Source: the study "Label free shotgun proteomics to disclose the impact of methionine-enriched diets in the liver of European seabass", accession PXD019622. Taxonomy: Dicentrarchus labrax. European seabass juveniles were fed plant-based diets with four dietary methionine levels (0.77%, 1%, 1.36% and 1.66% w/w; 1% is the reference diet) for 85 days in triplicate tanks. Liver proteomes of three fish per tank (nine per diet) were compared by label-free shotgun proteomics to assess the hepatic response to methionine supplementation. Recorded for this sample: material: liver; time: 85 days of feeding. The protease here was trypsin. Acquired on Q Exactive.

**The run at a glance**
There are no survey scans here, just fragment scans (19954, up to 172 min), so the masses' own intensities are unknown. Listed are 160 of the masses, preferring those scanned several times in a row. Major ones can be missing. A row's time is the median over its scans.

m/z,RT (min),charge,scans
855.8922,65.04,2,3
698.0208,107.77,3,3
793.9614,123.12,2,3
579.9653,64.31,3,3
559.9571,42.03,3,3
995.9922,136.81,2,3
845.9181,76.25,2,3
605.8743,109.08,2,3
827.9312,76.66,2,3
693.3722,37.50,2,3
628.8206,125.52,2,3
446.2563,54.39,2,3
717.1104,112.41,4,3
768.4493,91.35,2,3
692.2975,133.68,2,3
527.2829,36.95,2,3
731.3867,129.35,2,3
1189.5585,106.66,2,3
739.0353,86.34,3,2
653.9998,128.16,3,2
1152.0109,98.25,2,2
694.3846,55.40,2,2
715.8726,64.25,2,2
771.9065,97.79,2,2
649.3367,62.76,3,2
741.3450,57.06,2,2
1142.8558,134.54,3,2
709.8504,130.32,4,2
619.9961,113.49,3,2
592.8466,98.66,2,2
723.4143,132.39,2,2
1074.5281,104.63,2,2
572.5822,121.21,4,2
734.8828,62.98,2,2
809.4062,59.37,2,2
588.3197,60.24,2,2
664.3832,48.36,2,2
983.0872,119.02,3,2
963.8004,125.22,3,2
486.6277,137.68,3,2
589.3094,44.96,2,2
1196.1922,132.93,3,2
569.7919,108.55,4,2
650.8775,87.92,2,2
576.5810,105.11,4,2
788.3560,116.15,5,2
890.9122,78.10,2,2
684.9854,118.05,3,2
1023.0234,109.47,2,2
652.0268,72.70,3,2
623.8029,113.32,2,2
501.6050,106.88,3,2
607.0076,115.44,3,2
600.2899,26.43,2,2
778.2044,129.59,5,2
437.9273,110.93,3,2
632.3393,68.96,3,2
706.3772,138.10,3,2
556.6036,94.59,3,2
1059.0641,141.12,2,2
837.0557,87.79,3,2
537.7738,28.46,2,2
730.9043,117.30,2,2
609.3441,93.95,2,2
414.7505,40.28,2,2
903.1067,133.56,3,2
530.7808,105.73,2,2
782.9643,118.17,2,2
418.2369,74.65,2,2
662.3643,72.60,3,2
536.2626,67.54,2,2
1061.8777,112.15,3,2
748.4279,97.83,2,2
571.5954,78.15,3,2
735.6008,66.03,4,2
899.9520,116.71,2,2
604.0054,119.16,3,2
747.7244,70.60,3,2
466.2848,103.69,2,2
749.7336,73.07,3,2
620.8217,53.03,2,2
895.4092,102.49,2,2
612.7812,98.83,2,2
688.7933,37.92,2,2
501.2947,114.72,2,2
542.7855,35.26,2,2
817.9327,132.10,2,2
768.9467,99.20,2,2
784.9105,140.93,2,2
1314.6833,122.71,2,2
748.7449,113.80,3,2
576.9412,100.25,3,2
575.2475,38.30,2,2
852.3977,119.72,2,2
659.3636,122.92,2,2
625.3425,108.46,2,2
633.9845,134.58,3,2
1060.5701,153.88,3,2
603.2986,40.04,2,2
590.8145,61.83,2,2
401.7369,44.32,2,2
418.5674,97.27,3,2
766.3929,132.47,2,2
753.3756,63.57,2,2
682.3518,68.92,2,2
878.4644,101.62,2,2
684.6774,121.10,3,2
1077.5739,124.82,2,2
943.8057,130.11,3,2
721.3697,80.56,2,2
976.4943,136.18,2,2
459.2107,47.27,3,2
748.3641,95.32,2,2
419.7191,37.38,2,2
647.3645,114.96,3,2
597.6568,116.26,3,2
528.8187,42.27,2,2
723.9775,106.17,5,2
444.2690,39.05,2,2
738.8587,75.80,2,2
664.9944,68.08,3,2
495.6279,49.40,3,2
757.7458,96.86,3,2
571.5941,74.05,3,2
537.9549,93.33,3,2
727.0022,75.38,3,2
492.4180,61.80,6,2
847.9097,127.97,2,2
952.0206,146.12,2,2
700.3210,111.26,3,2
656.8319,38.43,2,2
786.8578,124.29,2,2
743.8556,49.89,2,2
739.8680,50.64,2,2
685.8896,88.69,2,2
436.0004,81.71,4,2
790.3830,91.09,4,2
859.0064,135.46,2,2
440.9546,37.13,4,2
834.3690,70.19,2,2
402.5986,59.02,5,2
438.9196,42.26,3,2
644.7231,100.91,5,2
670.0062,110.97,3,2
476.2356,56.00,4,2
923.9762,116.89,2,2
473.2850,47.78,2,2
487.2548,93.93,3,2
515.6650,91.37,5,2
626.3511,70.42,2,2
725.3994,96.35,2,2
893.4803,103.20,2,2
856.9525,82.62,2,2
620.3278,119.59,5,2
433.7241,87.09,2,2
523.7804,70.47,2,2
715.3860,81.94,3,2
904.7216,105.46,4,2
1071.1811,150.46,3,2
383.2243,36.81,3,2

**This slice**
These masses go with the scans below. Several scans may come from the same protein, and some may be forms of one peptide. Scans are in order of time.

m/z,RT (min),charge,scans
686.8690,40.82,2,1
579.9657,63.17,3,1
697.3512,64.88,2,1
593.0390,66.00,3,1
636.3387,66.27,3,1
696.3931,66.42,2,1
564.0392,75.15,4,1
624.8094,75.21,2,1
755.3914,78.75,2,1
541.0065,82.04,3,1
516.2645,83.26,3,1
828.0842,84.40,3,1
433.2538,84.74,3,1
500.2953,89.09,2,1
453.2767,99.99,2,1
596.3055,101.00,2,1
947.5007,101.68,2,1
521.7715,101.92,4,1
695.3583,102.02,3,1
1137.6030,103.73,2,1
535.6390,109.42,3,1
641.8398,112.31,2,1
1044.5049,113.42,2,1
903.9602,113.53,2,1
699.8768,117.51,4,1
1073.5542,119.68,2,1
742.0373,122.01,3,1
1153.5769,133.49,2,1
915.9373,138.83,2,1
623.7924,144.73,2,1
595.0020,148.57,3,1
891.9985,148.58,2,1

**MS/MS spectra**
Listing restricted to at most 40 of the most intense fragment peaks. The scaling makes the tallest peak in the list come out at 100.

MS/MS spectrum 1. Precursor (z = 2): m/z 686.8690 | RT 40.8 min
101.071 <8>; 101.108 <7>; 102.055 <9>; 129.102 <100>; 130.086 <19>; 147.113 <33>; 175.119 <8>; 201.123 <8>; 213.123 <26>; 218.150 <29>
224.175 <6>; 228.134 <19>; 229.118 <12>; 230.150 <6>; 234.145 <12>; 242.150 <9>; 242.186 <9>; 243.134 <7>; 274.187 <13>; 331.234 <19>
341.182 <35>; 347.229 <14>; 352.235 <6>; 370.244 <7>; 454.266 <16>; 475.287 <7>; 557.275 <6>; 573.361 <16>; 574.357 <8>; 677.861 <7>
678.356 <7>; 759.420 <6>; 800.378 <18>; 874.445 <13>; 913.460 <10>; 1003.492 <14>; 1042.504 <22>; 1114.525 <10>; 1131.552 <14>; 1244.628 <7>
Identified fragments:
mz,ion
101.07,imm(Q)
101.11,a1
102.06,imm(E)
129.10,y1-H2O
130.09,y1-NH3
147.11,y1
201.12,y2-NH3
218.15,y2
224.18,b2-H2O
229.12,internal-DL
242.15,internal-LQ
242.19,b2
243.13,internal-LE
331.23,y3
352.24,b3-H2O
370.24,b3
557.28,y10-H2O 2+
573.36,y5
677.86,p-H2O 2+
678.36,p-NH3 2+
759.42,y7
800.38,b7
874.45,y8
913.46,b8
1003.49,y9
1042.50,b9
1114.53,y10-NH3
1131.55,y10
1244.63,y11
Best match: KLQEDADLELAK, probability 99%

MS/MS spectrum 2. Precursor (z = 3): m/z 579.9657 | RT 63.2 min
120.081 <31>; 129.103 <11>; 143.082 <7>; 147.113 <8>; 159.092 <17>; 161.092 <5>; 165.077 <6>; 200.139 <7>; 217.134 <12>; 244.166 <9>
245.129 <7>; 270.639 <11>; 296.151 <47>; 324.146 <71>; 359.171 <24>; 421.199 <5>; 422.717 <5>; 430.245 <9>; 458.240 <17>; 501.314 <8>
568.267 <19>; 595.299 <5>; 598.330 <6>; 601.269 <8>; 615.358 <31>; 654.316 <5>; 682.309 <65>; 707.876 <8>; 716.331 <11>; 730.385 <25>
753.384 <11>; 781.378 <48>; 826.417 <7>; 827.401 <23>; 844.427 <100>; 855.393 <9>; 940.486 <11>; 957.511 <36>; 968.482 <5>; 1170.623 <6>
Identified fragments:
mz,ion
120.08,imm(F)
129.10,y1-H2O
147.11,y1
159.09,imm(W)
217.13,internal-PF-CO
244.17,y2
245.13,internal-PF
296.15,a2
324.15,b2
359.17,internal-PFN
421.20,b3
422.72,y7 2+
458.24,internal-PFNV
501.31,y4
568.27,b4
598.33,y5-NH3
615.36,y5
654.32,a5
682.31,b5
707.88,y12 2+
730.39,y6
753.38,a6
781.38,b6
826.42,y7-H2O
827.40,y7-NH3
844.43,y7
940.49,y8-NH3
957.51,y8
1170.62,y10
Best match: HWPFNVINDNTRPK, probability 99%

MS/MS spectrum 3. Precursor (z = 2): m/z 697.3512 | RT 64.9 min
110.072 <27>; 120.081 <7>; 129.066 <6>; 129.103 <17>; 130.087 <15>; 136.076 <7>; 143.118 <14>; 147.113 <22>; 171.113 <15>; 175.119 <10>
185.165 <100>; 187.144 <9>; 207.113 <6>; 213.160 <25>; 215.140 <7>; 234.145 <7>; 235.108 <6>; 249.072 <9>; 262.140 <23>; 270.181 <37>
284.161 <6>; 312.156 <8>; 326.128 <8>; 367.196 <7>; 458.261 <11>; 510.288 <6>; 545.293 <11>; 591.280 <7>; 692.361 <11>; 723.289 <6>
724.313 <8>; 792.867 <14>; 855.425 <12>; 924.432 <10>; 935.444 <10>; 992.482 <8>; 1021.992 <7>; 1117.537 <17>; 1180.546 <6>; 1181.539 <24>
Identified fragments: no ion series assigned
Best match: unknown

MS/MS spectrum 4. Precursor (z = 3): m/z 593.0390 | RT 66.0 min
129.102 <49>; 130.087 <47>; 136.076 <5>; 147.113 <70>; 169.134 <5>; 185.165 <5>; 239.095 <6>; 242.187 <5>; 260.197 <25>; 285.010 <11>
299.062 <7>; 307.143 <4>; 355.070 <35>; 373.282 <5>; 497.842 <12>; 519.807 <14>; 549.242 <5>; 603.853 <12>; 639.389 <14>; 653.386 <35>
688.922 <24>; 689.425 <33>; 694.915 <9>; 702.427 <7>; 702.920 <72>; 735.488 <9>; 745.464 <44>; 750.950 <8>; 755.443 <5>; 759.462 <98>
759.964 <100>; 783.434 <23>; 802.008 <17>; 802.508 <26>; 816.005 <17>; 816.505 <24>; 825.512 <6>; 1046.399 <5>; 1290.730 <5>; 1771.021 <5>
Identified fragments:
mz,ion
129.10,y1-H2O
130.09,y1-NH3
147.11,y1
242.19,y2-H2O
260.20,y2
373.28,y3
497.84,y9 2+
519.81,b9 2+
603.85,b11 2+
653.39,b12 2+
702.92,b13 2+
750.95,b14-NH3 2+
755.44,a7
759.46,b14 2+
759.96,b14 2+ M+1
783.43,b7
802.01,y15-H2O 2+
802.51,y15-H2O 2+ M+1
816.01,b15 2+
816.51,b15 2+ M+1
Best match: RVLVGEEVRPAVVLIK, probability 90%

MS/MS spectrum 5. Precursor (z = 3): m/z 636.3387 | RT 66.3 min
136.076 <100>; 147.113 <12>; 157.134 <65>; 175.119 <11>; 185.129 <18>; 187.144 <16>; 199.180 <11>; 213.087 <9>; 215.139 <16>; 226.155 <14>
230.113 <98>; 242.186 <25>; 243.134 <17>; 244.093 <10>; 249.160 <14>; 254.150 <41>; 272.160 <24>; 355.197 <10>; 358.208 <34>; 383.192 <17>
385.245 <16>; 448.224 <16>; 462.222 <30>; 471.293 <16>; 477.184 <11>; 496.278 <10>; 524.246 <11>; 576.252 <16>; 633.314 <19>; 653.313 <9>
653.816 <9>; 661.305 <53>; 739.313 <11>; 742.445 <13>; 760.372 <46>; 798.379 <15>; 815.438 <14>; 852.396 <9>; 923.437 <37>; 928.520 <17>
Identified fragments: no ion series assigned
Best match: no reliable match

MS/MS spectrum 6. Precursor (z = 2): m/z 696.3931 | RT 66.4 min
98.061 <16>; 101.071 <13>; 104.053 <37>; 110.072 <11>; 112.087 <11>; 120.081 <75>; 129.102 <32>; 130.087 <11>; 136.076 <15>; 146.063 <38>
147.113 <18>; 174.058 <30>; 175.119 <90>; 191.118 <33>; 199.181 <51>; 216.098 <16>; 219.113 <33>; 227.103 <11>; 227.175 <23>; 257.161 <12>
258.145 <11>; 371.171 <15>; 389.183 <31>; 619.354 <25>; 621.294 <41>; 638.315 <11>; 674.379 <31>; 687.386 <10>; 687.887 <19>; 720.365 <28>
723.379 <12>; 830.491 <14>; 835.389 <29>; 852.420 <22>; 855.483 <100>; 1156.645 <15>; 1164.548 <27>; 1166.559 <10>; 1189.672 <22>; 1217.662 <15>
Identified fragments:
mz,ion
112.09,imm(R-NH3)
120.08,imm(F)
175.12,y1
191.12,a2
219.11,b2
257.16,y2-NH3
389.18,b4-H2O
619.35,y5
687.39,p-H2O 2+
687.89,p-NH3 2+
855.48,y7-NH3
1156.65,y10-NH3
1189.67,a11
1217.66,b11
Best match: FASTIPRPFTVR, probability 90%

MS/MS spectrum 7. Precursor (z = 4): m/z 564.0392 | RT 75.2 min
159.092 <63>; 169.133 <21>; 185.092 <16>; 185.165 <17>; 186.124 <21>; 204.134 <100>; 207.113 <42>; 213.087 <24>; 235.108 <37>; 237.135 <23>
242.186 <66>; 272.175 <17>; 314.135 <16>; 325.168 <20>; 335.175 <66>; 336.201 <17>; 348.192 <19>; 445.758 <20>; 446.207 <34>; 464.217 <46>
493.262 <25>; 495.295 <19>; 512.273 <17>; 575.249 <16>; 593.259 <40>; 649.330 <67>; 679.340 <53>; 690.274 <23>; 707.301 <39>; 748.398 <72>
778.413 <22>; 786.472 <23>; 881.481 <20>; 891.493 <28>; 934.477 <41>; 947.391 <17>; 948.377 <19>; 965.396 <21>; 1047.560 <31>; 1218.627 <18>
Identified fragments:
mz,ion
159.09,imm(W)
185.09,internal-PD-CO
186.12,y2-H2O
204.13,y2
213.09,internal-PD
237.14,internal-VH
242.19,b2
314.14,internal-PDT
335.18,y3
336.20,internal-VVH
445.76,b8 2+
446.21,y4-H2O
464.22,y4
495.30,b9 2+
512.27,internal-PDTVV
575.25,y5-H2O
593.26,y5
649.33,internal-PDTVVH
690.27,y6-NH3
707.30,y6
947.39,y10-H2O
948.38,y10-NH3
965.40,y10
Best match: LKPDTVVHVWIGGGSNEEMGK, probability 90%

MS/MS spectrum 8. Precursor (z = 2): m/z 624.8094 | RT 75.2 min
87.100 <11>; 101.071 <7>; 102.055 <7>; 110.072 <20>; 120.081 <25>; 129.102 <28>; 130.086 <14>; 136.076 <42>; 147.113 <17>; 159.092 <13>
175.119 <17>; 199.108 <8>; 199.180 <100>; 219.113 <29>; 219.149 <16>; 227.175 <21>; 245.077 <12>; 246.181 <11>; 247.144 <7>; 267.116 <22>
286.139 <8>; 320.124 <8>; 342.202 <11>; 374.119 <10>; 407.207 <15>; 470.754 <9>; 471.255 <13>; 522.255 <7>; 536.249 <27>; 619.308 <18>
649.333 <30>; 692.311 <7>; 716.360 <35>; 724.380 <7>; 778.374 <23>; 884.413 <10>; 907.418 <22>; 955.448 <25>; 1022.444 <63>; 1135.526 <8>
Identified fragments:
mz,ion
102.06,imm(E)
175.12,y1
199.18,a2
227.18,b2
245.08,internal-DE
342.20,b3
374.12,internal-DEE
407.21,y3
536.25,y4
649.33,y5
778.37,y6
907.42,y7
955.45,b8-H2O
1022.44,y8
1135.53,y9
Best match: LLDEEIEMTR, probability 99%

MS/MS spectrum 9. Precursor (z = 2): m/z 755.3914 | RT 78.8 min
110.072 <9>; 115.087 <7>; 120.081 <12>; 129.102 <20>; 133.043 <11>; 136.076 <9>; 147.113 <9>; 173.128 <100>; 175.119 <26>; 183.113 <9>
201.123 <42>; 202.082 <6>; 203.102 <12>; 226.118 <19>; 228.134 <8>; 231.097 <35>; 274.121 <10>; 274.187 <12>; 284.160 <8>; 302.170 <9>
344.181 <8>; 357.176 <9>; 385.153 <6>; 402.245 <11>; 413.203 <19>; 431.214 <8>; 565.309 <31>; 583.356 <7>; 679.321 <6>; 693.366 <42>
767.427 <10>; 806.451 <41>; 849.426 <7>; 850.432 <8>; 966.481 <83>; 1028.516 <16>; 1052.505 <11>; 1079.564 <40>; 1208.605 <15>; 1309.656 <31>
Identified fragments:
mz,ion
133.04,imm(C(cam))
136.08,imm(Y)
173.13,a2
175.12,y1
183.11,b2-H2O
201.12,b2
203.10,internal-TE-CO
228.13,internal-QV
231.10,internal-TE
274.12,internal-LC[Carbamidomethyl]
274.19,y2
284.16,b3-H2O
302.17,b3
344.18,internal-TEL
402.25,y3
413.20,b4-H2O
431.21,b4
565.31,y4
693.37,y5
806.45,y6
966.48,y7
1079.56,y8
1208.61,y9
1309.66,y10
Best match: TVTELC[Carbamidomethyl]LQYQVR, probability 99%

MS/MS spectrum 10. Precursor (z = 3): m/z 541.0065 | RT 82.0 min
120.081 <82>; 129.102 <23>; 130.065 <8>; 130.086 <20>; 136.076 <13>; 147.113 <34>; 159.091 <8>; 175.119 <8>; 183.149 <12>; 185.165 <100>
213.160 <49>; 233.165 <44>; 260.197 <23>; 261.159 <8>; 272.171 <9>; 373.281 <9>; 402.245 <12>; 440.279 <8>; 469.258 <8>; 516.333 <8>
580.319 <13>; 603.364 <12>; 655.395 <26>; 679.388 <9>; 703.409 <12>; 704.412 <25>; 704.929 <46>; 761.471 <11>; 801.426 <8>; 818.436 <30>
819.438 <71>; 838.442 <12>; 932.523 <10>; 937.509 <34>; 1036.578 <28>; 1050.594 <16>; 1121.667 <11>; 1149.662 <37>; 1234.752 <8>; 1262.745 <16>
Compared with scan 4, the neutral mass is about 156.10 Da lighter. Recurring here: scan 4's y1, y2 and y3.
Identified fragments:
mz,ion
129.10,y1-H2O
130.09,y1-NH3
147.11,y1
185.17,a2
213.16,b2
260.20,y2
373.28,y3
655.40,y12 2+
704.93,y13 2+
761.47,y14 2+
1050.59,b10
1121.67,a11
1149.66,b11
1234.75,y11-H2O
Best match: VLVGEEVRPAVVLIK, probability 99%

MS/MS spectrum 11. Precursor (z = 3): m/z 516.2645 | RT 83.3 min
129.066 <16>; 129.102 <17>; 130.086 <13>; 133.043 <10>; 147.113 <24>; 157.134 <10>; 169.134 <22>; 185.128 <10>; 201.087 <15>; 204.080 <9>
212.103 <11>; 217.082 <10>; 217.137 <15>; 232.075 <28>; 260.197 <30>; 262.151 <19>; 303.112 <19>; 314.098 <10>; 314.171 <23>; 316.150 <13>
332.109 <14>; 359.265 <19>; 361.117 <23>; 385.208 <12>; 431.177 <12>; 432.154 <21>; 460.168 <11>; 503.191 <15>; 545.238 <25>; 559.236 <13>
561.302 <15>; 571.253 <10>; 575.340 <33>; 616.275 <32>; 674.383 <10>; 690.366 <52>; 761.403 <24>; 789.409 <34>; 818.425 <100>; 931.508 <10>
Identified fragments:
mz,ion
129.07,internal-GA
129.10,y1-H2O
130.09,y1-NH3
133.04,imm(C(cam))
147.11,y1
157.13,internal-LA-CO
185.13,internal-LA
201.09,internal-AE
204.08,a2
217.08,internal-SE
232.08,b2
260.20,y2
303.11,b3
314.10,internal-DSE-H2O
314.17,internal-AEL
316.15,internal-SEV
332.11,internal-DSE
359.27,y3
361.12,internal-C[Carbamidomethyl]AE
385.21,internal-AELA
431.18,internal-DSEV
432.15,b4
545.24,b5
575.34,y5
616.28,b6
690.37,y6
761.40,y7
818.43,y8
931.51,y9
Best match: AC[Carbamidomethyl]AELALGADSEVLK, probability 99%

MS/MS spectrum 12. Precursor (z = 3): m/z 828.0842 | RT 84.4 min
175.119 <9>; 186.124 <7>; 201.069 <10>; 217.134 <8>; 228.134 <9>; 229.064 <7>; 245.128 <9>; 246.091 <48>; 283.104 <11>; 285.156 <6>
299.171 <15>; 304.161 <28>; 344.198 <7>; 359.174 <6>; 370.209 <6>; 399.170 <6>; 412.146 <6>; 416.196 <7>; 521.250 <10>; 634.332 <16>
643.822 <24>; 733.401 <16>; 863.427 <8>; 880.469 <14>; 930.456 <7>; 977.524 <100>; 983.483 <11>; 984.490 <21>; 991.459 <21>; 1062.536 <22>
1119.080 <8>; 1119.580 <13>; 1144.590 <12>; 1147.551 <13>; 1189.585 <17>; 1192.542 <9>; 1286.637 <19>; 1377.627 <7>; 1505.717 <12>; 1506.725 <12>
Identified fragments:
mz,ion
175.12,y1
186.12,internal-GK
217.13,internal-PF-CO
228.13,internal-NL
229.06,b2-NH3
245.13,internal-PF
246.09,b2
285.16,internal-NLG
344.20,internal-PFV
359.17,b3
399.17,b4-NH3
416.20,b4
521.25,y4
634.33,y5
733.40,y6
880.47,y7
977.52,y8
984.49,y17 2+
1062.54,y19 2+
1119.08,y20 2+
1119.58,y20 2+ M+1
1192.54,b11
1377.63,b13
1505.72,b14
1506.73,b14 M+1
Best match: MNLGVGAYRDDQGKPFVLSC[Carbamidomethyl]VR, probability 99%

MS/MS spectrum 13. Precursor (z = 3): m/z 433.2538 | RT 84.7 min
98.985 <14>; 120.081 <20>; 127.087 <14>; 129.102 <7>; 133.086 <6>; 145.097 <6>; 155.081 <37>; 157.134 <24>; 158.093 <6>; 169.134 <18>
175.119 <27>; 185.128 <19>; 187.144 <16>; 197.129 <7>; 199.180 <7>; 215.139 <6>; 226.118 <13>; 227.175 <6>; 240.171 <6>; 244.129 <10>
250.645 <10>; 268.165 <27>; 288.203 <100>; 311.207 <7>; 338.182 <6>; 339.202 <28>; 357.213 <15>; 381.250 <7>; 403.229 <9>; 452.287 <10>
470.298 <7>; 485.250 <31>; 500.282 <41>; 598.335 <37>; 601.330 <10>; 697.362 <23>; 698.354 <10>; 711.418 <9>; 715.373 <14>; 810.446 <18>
Identified fragments:
mz,ion
157.13,a2
158.09,y1-NH3
175.12,y1
185.13,b2
187.14,internal-TI-CO
197.13,internal-TI-H2O
199.18,internal-IL-CO
215.14,internal-TI
226.12,internal-AAT-H2O
227.18,internal-IL
244.13,internal-AAT
250.65,y4 2+
288.20,y2
339.20,b4-H2O
357.21,b4
403.23,y3
452.29,b5-H2O
470.30,b5
500.28,y4
601.33,y5
697.36,y6-H2O
715.37,y6
810.45,y7-H2O
Best match: IAATILNTPDLR, probability 99%

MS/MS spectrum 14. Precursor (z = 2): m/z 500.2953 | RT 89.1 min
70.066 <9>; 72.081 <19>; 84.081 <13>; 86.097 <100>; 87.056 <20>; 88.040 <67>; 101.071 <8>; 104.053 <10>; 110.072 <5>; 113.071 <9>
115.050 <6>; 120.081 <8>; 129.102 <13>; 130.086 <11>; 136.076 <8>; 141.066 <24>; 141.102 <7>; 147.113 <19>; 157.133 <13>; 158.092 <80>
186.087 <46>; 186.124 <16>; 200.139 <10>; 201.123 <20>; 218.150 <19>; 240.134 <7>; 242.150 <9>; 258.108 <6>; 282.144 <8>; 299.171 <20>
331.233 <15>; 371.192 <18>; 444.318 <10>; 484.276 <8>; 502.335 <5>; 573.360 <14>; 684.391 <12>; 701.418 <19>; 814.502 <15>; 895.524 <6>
Identified fragments:
mz,ion
84.08,imm(K-NH3)
86.10,imm(L/I)
87.06,a1
101.07,imm(Q)
129.10,y1-H2O
130.09,y1-NH3
147.11,y1
158.09,a2
186.09,b2
200.14,y2-H2O
201.12,y2-NH3
218.15,y2
242.15,internal-LQ
258.11,internal-QE
282.14,b3-NH3
299.17,b3
331.23,y3
371.19,internal-LQE
444.32,y4
484.28,internal-LQEL
573.36,y5
684.39,y6-NH3
701.42,y6
814.50,y7
Best match: NALQELLAK, probability 99%

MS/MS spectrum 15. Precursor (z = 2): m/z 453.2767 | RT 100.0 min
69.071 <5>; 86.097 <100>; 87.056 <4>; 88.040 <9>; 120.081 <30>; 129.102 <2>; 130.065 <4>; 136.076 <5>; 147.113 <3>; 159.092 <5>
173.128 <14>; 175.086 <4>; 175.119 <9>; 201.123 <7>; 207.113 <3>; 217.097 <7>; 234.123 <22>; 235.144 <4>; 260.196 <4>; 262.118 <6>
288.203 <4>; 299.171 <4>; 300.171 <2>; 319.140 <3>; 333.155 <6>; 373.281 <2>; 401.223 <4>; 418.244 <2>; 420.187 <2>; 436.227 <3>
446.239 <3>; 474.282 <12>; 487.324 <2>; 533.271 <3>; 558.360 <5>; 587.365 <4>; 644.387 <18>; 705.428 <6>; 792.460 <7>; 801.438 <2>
Identified fragments:
mz,ion
86.10,imm(L/I)
87.06,imm(N)
120.08,imm(F)
129.10,y1-H2O
147.11,y1
173.13,a2
201.12,b2
260.20,y2
299.17,internal-ANL
333.16,internal-FAN
373.28,y3
420.19,internal-SFAN
446.24,internal-FANL
487.32,y4
533.27,b5
558.36,y5
705.43,y6
792.46,y7
Best match: ISFANLLK, probability 99%
Another precursor seems to contribute: NFGIWLR (2+, m/z 453.25): y1 175.12, b2 262.12, y2 288.20, b3 319.14, y3 474.28, y4 587.37, y5 644.39

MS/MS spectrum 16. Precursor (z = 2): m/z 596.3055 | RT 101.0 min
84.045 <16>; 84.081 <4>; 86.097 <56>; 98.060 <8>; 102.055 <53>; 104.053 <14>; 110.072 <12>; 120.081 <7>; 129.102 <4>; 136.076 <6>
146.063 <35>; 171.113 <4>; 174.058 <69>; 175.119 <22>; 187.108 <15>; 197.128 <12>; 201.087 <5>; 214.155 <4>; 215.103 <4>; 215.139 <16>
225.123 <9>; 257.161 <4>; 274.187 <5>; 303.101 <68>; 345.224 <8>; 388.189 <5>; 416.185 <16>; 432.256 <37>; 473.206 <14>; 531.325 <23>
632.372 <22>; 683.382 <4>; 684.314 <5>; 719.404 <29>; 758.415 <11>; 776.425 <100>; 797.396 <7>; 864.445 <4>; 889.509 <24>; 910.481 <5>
Identified fragments:
mz,ion
84.05,imm(E-H2O)
86.10,imm(L/I)
102.06,imm(E)
104.05,imm(M)
146.06,a1
171.11,internal-LG
174.06,b1
175.12,y1
187.11,internal-VS
257.16,y2-NH3
274.19,y2
303.10,b2
345.22,y3
388.19,a3
416.19,b3
432.26,y4
473.21,b4
531.33,y5
632.37,y6
719.40,y7
758.42,y8-H2O
776.43,y8
889.51,y9
Best match: [Acetyl]-MELGSTVSAVR, probability 99%

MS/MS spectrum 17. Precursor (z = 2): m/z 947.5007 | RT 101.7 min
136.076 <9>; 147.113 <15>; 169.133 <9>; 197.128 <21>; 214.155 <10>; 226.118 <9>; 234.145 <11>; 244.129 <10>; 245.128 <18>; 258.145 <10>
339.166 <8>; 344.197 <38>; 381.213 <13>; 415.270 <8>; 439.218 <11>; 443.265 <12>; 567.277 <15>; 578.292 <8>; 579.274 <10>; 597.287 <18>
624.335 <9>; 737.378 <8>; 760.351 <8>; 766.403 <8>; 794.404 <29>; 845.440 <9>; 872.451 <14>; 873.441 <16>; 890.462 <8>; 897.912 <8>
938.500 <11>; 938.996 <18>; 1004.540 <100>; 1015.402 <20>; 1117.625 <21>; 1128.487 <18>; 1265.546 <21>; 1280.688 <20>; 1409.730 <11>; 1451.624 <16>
Identified fragments:
mz,ion
136.08,imm(Y)
147.11,y1
214.16,a2
234.15,y2
244.13,internal-DK
258.15,internal-KE
339.17,b3-H2O
381.21,y3
567.28,y5
597.29,b5-NH3
737.38,y7
760.35,b6-NH3
794.40,y8
872.45,b7-H2O
873.44,b7-NH3
890.46,b7
938.50,p-H2O 2+
939.00,p-NH3 2+
1004.54,y10
1117.63,y11
1280.69,y12
1409.73,y13
Best match: QLDKEYLPIGGLGEFSK, probability 99%

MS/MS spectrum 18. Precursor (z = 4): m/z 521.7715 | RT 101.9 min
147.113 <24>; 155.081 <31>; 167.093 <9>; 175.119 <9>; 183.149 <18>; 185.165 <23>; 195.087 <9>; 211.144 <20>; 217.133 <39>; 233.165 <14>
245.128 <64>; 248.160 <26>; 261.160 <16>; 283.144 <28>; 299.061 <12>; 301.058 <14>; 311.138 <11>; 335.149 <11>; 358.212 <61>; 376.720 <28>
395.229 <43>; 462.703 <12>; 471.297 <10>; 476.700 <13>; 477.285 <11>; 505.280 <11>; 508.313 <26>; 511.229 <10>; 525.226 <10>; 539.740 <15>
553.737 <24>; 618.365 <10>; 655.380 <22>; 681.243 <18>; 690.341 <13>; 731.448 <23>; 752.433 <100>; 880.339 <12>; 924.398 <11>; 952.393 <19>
Identified fragments:
mz,ion
147.11,y1
155.08,b2
248.16,y2
311.14,b4-H2O
358.21,internal-IPF
376.72,y6 2+
395.23,y3
471.30,internal-LIPF
505.28,internal-PFIF
508.31,y4
553.74,b11 2+
655.38,y5
752.43,y6
Best match: GPSSESMHVGHLIPFIFTK, probability 90%

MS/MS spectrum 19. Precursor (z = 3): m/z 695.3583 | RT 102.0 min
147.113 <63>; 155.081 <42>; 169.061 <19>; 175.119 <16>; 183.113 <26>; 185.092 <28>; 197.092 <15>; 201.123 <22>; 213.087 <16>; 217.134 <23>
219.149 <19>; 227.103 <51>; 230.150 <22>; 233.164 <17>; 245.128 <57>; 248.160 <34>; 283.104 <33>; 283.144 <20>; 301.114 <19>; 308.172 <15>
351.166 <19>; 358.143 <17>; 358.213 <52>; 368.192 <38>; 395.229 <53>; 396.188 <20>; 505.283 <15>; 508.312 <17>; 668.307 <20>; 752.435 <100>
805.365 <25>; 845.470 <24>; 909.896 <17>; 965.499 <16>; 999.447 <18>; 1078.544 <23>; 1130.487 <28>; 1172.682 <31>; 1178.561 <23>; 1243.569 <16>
The same neutral mass as scan 18, in a different charge state and at about the same time. Recurring here: scan 18's b2, y1, y2, y3, y4 and y6.
Identified fragments:
mz,ion
147.11,y1
155.08,b2
230.15,y2-H2O
248.16,y2
308.17,internal-GHL
358.21,internal-IPF
395.23,y3
505.28,internal-PFIF
508.31,y4
752.44,y6
965.50,y17 2+
1172.68,y10
Best match: GPSSESMHVGHLIPFIFTK, probability 90%

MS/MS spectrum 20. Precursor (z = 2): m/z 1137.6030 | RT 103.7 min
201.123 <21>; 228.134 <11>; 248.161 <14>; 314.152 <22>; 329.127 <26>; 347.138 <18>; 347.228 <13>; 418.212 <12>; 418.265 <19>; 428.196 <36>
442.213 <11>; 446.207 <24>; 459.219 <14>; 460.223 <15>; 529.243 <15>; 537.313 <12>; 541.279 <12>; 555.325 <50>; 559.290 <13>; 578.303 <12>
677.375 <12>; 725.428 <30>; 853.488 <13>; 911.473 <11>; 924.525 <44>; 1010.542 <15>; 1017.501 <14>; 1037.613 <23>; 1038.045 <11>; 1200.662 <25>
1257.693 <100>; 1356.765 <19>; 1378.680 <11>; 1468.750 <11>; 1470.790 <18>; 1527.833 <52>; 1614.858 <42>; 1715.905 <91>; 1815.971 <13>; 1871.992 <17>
Identified fragments:
mz,ion
201.12,b2
228.13,internal-AGV
248.16,y2
314.15,b3-H2O
347.14,internal-SMAG
347.23,y3
418.27,y4
442.21,b5-H2O
460.22,b5
537.31,y5-H2O
541.28,b6-H2O
555.33,y5
559.29,b6
725.43,y7
853.49,y8
924.53,y9
1017.50,b11
1037.61,y10
1200.66,y11
1257.69,y12
1356.77,y13
1527.83,y15
1614.86,y16
1715.91,y17
1871.99,y19
Best match: ISMAGVTSGNVGYLAQGIHAVTK, probability 99%

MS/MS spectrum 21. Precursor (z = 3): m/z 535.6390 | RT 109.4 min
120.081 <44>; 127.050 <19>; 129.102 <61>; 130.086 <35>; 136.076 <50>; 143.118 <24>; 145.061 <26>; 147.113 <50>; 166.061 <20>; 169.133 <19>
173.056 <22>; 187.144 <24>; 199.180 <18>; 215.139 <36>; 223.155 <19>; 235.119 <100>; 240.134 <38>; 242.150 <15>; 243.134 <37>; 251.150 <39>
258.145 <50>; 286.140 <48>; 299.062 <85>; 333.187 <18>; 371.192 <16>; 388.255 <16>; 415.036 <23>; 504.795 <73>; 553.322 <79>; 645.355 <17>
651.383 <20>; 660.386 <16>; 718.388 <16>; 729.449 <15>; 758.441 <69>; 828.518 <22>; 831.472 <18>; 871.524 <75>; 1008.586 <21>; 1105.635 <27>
Identified fragments:
mz,ion
129.10,y1-H2O
130.09,y1-NH3
145.06,a2
147.11,y1
173.06,b2
187.14,internal-LT-CO
215.14,internal-LT
223.16,internal-HL-CO
235.12,internal-PH
242.15,internal-LQ
243.13,internal-EL
251.15,internal-HL
258.15,a3
286.14,b3
371.19,internal-LQE
388.26,y3
504.80,y8 2+
553.32,y9 2+
645.36,y5
651.38,y11-H2O 2+
660.39,y11 2+
718.39,internal-PHLLQE
758.44,y6
871.52,y7
1008.59,y8
1105.64,y9
Best match: DGLLTPHLLQELQK, probability 99%

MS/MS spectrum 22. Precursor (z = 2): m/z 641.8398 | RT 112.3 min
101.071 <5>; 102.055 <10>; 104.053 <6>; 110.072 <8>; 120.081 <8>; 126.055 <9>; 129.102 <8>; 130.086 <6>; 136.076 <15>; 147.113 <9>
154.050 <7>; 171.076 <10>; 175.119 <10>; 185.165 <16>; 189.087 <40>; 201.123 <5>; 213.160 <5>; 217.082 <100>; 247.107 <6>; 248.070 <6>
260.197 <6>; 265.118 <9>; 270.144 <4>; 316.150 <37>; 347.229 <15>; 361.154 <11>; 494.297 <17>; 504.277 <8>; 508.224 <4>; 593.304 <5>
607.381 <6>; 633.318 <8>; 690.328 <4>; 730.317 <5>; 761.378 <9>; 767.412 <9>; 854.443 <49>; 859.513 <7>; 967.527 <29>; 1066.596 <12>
Identified fragments:
mz,ion
102.06,imm(E)
120.08,imm(F)
129.10,y1-H2O
130.09,y1-NH3
147.11,y1
185.17,internal-VI-CO
189.09,a2
201.12,internal-IS
213.16,internal-VI
217.08,b2
248.07,internal-SC[Carbamidomethyl]
260.20,y2
316.15,b3
347.23,y3
361.15,internal-ISC[Carbamidomethyl]
494.30,y4
508.22,internal-SC[Carbamidomethyl]IF
607.38,y5
767.41,y6
854.44,y7
967.53,y8
1066.60,y9
Best match: SEVISC[Carbamidomethyl]IFSLK, probability 99%

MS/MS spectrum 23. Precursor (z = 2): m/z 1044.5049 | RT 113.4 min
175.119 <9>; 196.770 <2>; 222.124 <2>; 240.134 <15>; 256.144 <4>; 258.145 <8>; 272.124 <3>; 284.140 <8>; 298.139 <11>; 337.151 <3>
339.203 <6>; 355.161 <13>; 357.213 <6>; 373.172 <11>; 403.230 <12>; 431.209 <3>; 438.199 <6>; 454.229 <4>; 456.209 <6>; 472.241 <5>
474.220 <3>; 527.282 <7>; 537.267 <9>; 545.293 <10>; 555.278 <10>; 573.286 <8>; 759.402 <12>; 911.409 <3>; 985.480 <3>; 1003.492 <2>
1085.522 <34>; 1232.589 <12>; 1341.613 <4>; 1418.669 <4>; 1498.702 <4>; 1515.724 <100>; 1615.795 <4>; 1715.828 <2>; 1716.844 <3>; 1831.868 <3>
Identified fragments:
mz,ion
175.12,y1
240.13,b2-H2O
256.14,internal-PW-CO
258.15,b2
284.14,internal-PW
355.16,b3-H2O
373.17,b3
403.23,y3
431.21,internal-PWF
456.21,b4-H2O
474.22,b4
545.29,a5
555.28,b5-H2O
573.29,b5
759.40,y6
985.48,b8-H2O
1003.49,b8
1085.52,y9
1232.59,y10
1418.67,y11
1498.70,y12-NH3
1515.72,y12
1715.83,y14
1716.84,y14 M+1
Best match: EKDTVPWFPNDIQDLDR, probability 99%

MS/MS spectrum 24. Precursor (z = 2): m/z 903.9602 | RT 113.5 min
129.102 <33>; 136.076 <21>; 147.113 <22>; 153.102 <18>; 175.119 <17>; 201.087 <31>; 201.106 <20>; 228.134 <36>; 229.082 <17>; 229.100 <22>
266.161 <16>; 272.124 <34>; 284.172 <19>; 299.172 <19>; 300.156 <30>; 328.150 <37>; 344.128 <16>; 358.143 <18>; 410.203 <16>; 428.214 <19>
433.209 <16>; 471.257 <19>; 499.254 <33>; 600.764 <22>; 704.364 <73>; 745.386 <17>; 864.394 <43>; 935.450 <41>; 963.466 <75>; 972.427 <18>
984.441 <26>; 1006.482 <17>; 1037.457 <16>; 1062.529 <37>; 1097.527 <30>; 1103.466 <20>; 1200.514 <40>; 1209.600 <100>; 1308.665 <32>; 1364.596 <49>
Identified fragments:
mz,ion
129.10,y1-H2O
147.11,y1
201.09,internal-AE
201.11,internal-PM-CO
228.13,b3
229.10,internal-PM
272.12,internal-AEA
299.17,b4
300.16,internal-VAE
358.14,internal-PME
410.20,b5-H2O
428.21,b5
471.26,a6
499.25,b6
704.36,y6
745.39,b8
864.39,y7
963.47,y8
1062.53,y9
1209.60,y10
1308.67,y11
Best match: AGVAEAVFVVC[Carbamidomethyl]PMETVK, probability 99%

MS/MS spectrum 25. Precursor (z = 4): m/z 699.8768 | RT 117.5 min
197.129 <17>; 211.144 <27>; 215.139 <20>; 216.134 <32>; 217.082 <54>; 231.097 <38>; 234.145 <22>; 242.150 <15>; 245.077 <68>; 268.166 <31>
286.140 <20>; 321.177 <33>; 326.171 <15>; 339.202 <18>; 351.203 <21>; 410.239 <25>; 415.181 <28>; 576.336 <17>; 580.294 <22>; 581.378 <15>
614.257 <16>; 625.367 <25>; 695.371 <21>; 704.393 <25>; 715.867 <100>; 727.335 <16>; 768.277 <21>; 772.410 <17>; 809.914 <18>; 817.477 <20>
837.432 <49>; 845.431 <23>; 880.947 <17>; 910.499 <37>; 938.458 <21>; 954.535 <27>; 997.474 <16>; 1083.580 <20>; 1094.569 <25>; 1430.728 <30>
Identified fragments:
mz,ion
197.13,internal-LT-H2O
211.14,internal-LP
215.14,internal-LT
216.13,b2
231.10,internal-TE
234.15,y2
242.15,b5 2+
268.17,internal-PAV
286.14,internal-LGD
321.18,y3
339.20,internal-PAVA
410.24,internal-PAVAA
576.34,y6
614.26,internal-PSYEH
625.37,b7
695.37,p-H2O 4+
704.39,y7
715.87,y13 2+
772.41,y14 2+
817.48,y8
910.50,b10
954.54,y9
1083.58,y10
1430.73,y13
Best match: SKPAVAALGDLTELPSYEHIQAALSSK, probability 99%

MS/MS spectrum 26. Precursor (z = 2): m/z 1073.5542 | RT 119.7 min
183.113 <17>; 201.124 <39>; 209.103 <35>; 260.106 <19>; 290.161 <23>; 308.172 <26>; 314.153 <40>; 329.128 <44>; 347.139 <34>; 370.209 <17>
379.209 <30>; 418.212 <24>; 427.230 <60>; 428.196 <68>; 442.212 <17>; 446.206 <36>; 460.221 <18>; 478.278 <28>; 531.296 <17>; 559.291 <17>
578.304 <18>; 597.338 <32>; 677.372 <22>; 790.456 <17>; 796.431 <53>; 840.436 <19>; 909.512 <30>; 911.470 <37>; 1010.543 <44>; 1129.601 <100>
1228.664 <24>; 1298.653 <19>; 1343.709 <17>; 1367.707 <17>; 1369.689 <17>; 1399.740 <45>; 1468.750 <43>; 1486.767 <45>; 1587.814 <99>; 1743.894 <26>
Relative to scan 20, the neutral mass is about 128.10 Da lighter. Shared peaks include scan 20's b2, b5 and b6. Shifted by that mass: scan 20's y5 to 427.23 (y4 here), y7 to 597.34 (y6 here), y9 to 796.43 (y8 here), y10 to 909.51 (y9 here), y12 to 1129.60 (y11 here).
Identified fragments:
mz,ion
183.11,b2-H2O
201.12,b2
209.10,internal-HA
260.11,internal-MAG
308.17,internal-GIH
314.15,b3-H2O
347.14,internal-SMAG
370.21,internal-LAQG
379.21,internal-GIHA
427.23,y4
442.21,b5-H2O
460.22,b5
531.30,a6
559.29,b6
597.34,y6
796.43,y8
909.51,y9
1129.60,y11
1228.66,y12
1399.74,y14
1468.75,y15-H2O
1486.77,y15
1587.81,y16
1743.89,y18
Best match: ISMAGVTSGNVGYLAQGIHAVT, probability 99%

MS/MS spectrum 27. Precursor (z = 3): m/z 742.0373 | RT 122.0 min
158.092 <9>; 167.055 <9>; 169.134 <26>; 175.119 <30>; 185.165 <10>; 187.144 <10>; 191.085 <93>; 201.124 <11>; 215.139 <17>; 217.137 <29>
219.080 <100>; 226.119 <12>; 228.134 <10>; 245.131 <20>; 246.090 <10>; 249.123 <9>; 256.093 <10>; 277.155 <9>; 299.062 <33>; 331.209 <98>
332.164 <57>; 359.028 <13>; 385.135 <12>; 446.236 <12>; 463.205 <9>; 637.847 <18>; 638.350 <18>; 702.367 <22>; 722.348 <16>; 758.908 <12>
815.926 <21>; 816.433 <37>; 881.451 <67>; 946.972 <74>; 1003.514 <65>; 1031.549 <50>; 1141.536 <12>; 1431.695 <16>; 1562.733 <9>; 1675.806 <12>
Identified fragments:
mz,ion
158.09,y1-NH3
175.12,y1
191.09,a2
217.14,internal-ML-CO
219.08,b2
228.13,internal-NL
245.13,internal-ML
246.09,internal-MN
331.21,y3
332.16,b3
446.24,y4
463.21,b4
637.85,y11 2+
638.35,y11 2+ M+1
702.37,y12 2+
722.35,y6
758.91,y13 2+
815.93,y14 2+
816.43,y14 2+ M+1
881.45,y15 2+
946.97,y16 2+
1003.51,y17 2+
1031.55,y9
Best match: SMLMMNLESRPVIFEDVGR, probability 99%

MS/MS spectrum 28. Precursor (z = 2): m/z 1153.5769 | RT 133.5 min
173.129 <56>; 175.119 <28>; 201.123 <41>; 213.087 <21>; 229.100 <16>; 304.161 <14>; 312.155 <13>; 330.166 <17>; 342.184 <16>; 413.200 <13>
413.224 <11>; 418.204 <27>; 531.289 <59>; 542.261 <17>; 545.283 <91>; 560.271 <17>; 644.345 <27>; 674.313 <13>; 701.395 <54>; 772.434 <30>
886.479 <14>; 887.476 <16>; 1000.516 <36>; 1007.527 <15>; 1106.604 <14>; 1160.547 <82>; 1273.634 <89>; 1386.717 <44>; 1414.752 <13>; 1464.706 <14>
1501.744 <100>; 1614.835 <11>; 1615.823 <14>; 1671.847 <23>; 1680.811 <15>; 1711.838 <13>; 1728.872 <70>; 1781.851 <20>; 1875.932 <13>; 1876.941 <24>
Identified fragments:
mz,ion
173.13,a2
175.12,y1
201.12,b2
304.16,y2
312.16,b3-H2O
330.17,b3
413.20,b4-H2O
418.20,y3
531.29,y4
560.27,b5-H2O
674.31,b7-H2O
701.40,y6
772.43,y7
886.48,y8
887.48,y8 M+1
1000.52,y9
1160.55,y10
1273.63,y11
1386.72,y12
1501.74,y13
1614.84,y14
1671.85,y15
1711.84,y16-NH3
1728.87,y16
1875.93,y17
1876.94,y17 M+1
Best match: TVETFGGIDILC[Carbamidomethyl]NNAGILNER, probability 99%

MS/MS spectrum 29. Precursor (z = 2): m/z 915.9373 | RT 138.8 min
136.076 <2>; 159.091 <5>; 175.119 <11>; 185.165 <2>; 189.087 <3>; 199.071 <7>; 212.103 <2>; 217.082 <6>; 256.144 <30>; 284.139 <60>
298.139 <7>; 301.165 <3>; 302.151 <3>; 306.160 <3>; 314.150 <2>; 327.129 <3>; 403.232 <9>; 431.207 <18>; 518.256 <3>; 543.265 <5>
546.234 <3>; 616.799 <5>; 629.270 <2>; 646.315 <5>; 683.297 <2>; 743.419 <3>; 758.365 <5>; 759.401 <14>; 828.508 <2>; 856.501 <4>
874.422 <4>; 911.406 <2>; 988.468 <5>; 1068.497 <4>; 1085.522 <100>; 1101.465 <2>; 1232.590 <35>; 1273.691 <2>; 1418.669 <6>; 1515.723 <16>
Against scan 23, the neutral mass is about 257.14 Da lighter. Shared peaks include that scan's y1, y3, y6, y9, y10, y11 and y12. Shifted by that mass: that scan's b4 to 217.08 (b2 here).
Identified fragments:
mz,ion
159.09,imm(W)
175.12,y1
189.09,a2
199.07,b2-H2O
212.10,internal-PN
217.08,b2
256.14,internal-PW-CO
284.14,internal-PW
298.14,b3-H2O
327.13,internal-PND
403.23,y3
431.21,internal-PWF
518.26,y4
543.27,y9 2+
616.80,y10 2+
646.32,y5
683.30,internal-PNDIQD
758.37,y12 2+
759.40,y6
874.42,y7
988.47,y8
1068.50,y9-NH3
1085.52,y9
1232.59,y10
1418.67,y11
1515.72,y12
Best match: DTVPWFPNDIQDLDR, probability 99%

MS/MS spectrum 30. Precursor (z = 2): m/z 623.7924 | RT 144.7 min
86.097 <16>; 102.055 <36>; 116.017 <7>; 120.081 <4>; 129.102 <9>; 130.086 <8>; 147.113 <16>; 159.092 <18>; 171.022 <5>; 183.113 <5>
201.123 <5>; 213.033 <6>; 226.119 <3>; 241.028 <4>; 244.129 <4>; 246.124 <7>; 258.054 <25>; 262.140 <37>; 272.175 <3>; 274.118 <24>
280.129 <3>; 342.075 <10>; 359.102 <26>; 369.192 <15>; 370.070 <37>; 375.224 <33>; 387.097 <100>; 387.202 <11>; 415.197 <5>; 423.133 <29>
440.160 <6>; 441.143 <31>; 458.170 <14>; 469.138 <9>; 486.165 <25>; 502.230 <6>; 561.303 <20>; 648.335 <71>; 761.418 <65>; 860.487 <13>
Identified fragments:
mz,ion
86.10,imm(L/I)
102.06,imm(E)
116.02,a1
129.10,y1-H2O
130.09,y1-NH3
147.11,y1
159.09,imm(W)
183.11,internal-IS-H2O
201.12,internal-IS
241.03,b2-NH3
244.13,y2-H2O
246.12,internal-SW-CO
258.05,b2
262.14,y2
274.12,internal-SW
359.10,a3
369.19,internal-ISW-H2O
370.07,b3-NH3
375.22,y3
387.10,b3
387.20,internal-ISW
415.20,internal-WLD
458.17,a4
469.14,b4-NH3
486.17,b4
502.23,internal-SWLD
561.30,y4
648.34,y5
761.42,y6
860.49,y7
Best match: C[Pyro-carbamidomethyl]NEVISWLDK, probability 75%

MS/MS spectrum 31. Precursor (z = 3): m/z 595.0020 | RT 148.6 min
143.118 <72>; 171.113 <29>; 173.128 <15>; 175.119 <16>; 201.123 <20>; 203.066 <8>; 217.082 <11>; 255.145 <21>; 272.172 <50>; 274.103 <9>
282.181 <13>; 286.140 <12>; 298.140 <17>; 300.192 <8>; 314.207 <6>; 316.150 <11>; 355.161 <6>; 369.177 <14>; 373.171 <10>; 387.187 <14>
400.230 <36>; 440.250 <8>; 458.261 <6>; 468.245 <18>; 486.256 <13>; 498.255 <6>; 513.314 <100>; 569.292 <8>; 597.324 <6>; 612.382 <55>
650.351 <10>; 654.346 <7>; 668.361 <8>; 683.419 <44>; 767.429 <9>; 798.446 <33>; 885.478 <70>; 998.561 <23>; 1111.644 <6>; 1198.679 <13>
Identified fragments:
mz,ion
143.12,a2
171.11,b2
173.13,internal-TV-CO
175.12,y1
201.12,internal-TV
203.07,internal-SD
217.08,internal-DT
255.15,y2-NH3
272.17,y2
274.10,internal-SDA
282.18,internal-TVV-H2O
286.14,b3
298.14,internal-DTV-H2O
300.19,internal-TVV
314.21,internal-SLL
316.15,internal-DTV
369.18,b4-H2O
373.17,internal-SDAV
387.19,b4
400.23,y3
458.26,a5
468.25,b5-H2O
486.26,b5
513.31,y4
612.38,y5
654.35,b7-H2O
683.42,y6
767.43,b8-H2O
798.45,y7
885.48,y8
998.56,y9
1111.64,y10
1198.68,y11
Best match: GLDTVVSLLSDAVLQPR, probability 99%

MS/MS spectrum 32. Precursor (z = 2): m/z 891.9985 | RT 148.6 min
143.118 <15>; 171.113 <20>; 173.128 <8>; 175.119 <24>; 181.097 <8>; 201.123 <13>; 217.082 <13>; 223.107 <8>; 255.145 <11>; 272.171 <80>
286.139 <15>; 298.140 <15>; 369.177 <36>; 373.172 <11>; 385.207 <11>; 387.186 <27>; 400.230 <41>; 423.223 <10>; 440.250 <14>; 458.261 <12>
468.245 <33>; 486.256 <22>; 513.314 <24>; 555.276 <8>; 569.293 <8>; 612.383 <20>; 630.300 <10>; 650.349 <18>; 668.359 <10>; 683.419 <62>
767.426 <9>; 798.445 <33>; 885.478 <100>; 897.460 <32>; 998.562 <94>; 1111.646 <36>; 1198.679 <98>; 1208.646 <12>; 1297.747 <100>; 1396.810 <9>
Same neutral mass as scan 31, in a different charge state and at about the same time. Recurring here: scan 31's y4, y5, y6, y7, y8, y9, y10 and y11.
Identified fragments:
mz,ion
143.12,a2
171.11,b2
173.13,internal-TV-CO
175.12,y1
201.12,internal-TV
217.08,internal-DT
255.15,y2-NH3
272.17,y2
286.14,b3
369.18,b4-H2O
373.17,internal-SDAV
387.19,b4
400.23,y3
458.26,a5
468.25,b5-H2O
486.26,b5
513.31,y4
612.38,y5
683.42,y6
767.43,b8-H2O
798.45,y7
885.48,y8
998.56,y9
1111.65,y10
1198.68,y11
1297.75,y12
1396.81,y13
Best match: GLDTVVSLLSDAVLQPR, probability 99%

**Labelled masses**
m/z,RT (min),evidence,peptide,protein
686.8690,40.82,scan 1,KLQEDADLELAK,EIF3J
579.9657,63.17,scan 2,HWPFNVINDNTRPK,Heat shock protein 8 (A0A8P4KLS4)
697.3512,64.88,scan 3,unassigned,-
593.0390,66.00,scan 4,RVLVGEEVRPAVVLIK,allantoinase (A0A8P4GI96)
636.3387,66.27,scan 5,unassigned,-
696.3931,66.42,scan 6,FASTIPRPFTVR,pah
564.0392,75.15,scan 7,LKPDTVVHVWIGGGSNEEMGK,hexb
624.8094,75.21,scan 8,LLDEEIEMTR,Mitochondrial-processing peptidase subunit alpha (A0A8P4GHV4)
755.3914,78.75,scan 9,TVTELC[Carbamidomethyl]LQYQVR,allantoinase (A0A8P4GI96)
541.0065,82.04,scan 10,VLVGEEVRPAVVLIK,allantoinase (A0A8P4GI96)
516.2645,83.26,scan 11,AC[Carbamidomethyl]AELALGADSEVLK,Aspartate aminotransferase (A0A8C4EX55)
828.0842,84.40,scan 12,MNLGVGAYRDDQGKPFVLSC[Carbamidomethyl]VR,Aspartate aminotransferase (A0A8C4EX55)
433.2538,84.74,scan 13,IAATILNTPDLR,Aspartate aminotransferase (A0A8C4EX55)
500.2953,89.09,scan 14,NALQELLAK,40S ribosomal protein S25 (A0A8C4F0J1)
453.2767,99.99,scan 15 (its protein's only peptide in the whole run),ISFANLLK,msraa (rests on one peptide)
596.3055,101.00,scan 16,[Acetyl]-MELGSTVSAVR,allantoinase (A0A8P4GI96)
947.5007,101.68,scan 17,QLDKEYLPIGGLGEFSK,Aspartate aminotransferase (A0A8C4EX55)
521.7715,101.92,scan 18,GPSSESMHVGHLIPFIFTK,wars1
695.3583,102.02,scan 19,GPSSESMHVGHLIPFIFTK,wars1
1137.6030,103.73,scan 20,ISMAGVTSGNVGYLAQGIHAVTK,Aspartate aminotransferase (A0A8C4EX55)
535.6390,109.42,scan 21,DGLLTPHLLQELQK,supv3l1
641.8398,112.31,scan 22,SEVISC[Carbamidomethyl]IFSLK,pah
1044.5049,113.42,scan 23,EKDTVPWFPNDIQDLDR,pah
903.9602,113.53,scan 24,AGVAEAVFVVC[Carbamidomethyl]PMETVK,slc25a1b
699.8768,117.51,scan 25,SKPAVAALGDLTELPSYEHIQAALSSK,Mitochondrial-processing peptidase subunit alpha (A0A8P4GHV4)
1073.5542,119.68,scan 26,ISMAGVTSGNVGYLAQGIHAVT,Aspartate aminotransferase (A0A8C4EX55)
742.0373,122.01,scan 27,SMLMMNLESRPVIFEDVGR,Mitochondrial-processing peptidase subunit alpha (A0A8P4GHV4)
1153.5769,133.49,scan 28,TVETFGGIDILC[Carbamidomethyl]NNAGILNER,15-hydroxyprostaglandin dehydrogenase [NAD(+)] (A0A8C4EY90)
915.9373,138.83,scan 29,DTVPWFPNDIQDLDR,pah
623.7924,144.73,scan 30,C[Pyro-carbamidomethyl]NEVISWLDK (uncertain),"Heat shock protein 8 (A0A8P4KLS4), if the peptide is right"
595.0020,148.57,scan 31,GLDTVVSLLSDAVLQPR,Mitochondrial-processing peptidase subunit alpha (A0A8P4GHV4)
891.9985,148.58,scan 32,GLDTVVSLLSDAVLQPR,Mitochondrial-processing peptidase subunit alpha (A0A8P4GHV4)

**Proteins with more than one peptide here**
- Scans 4, 9, 10 and 16: 4 peptides of allantoinase (zgc:103559, A0A8P4GI96). These scans cover residues 1-11, 14-29 and 225-236 of its 452 residues.
- Scans 6, 22, 23 and 29: 4 peptides of Phenylalanine-4-hydroxylase (pah, A0A8C4NXA4). These scans cover residues 40-50, 122-138 and 410-421 of its 460 residues.
- Scans 8, 25, 27, 31 and 32: 4 peptides of Mitochondrial-processing peptidase subunit alpha (A0A8P4GHV4). These scans cover residues 171-197, 445-463 and 499-525 of its 537 residues.
- Scans 11, 12, 13, 17, 20 and 26: 6 peptides of Aspartate aminotransferase (LOC127351628, A0A8C4EX55). These scans cover residues 59-80, 90-121, 325-336 and 407-429 of its 429 residues.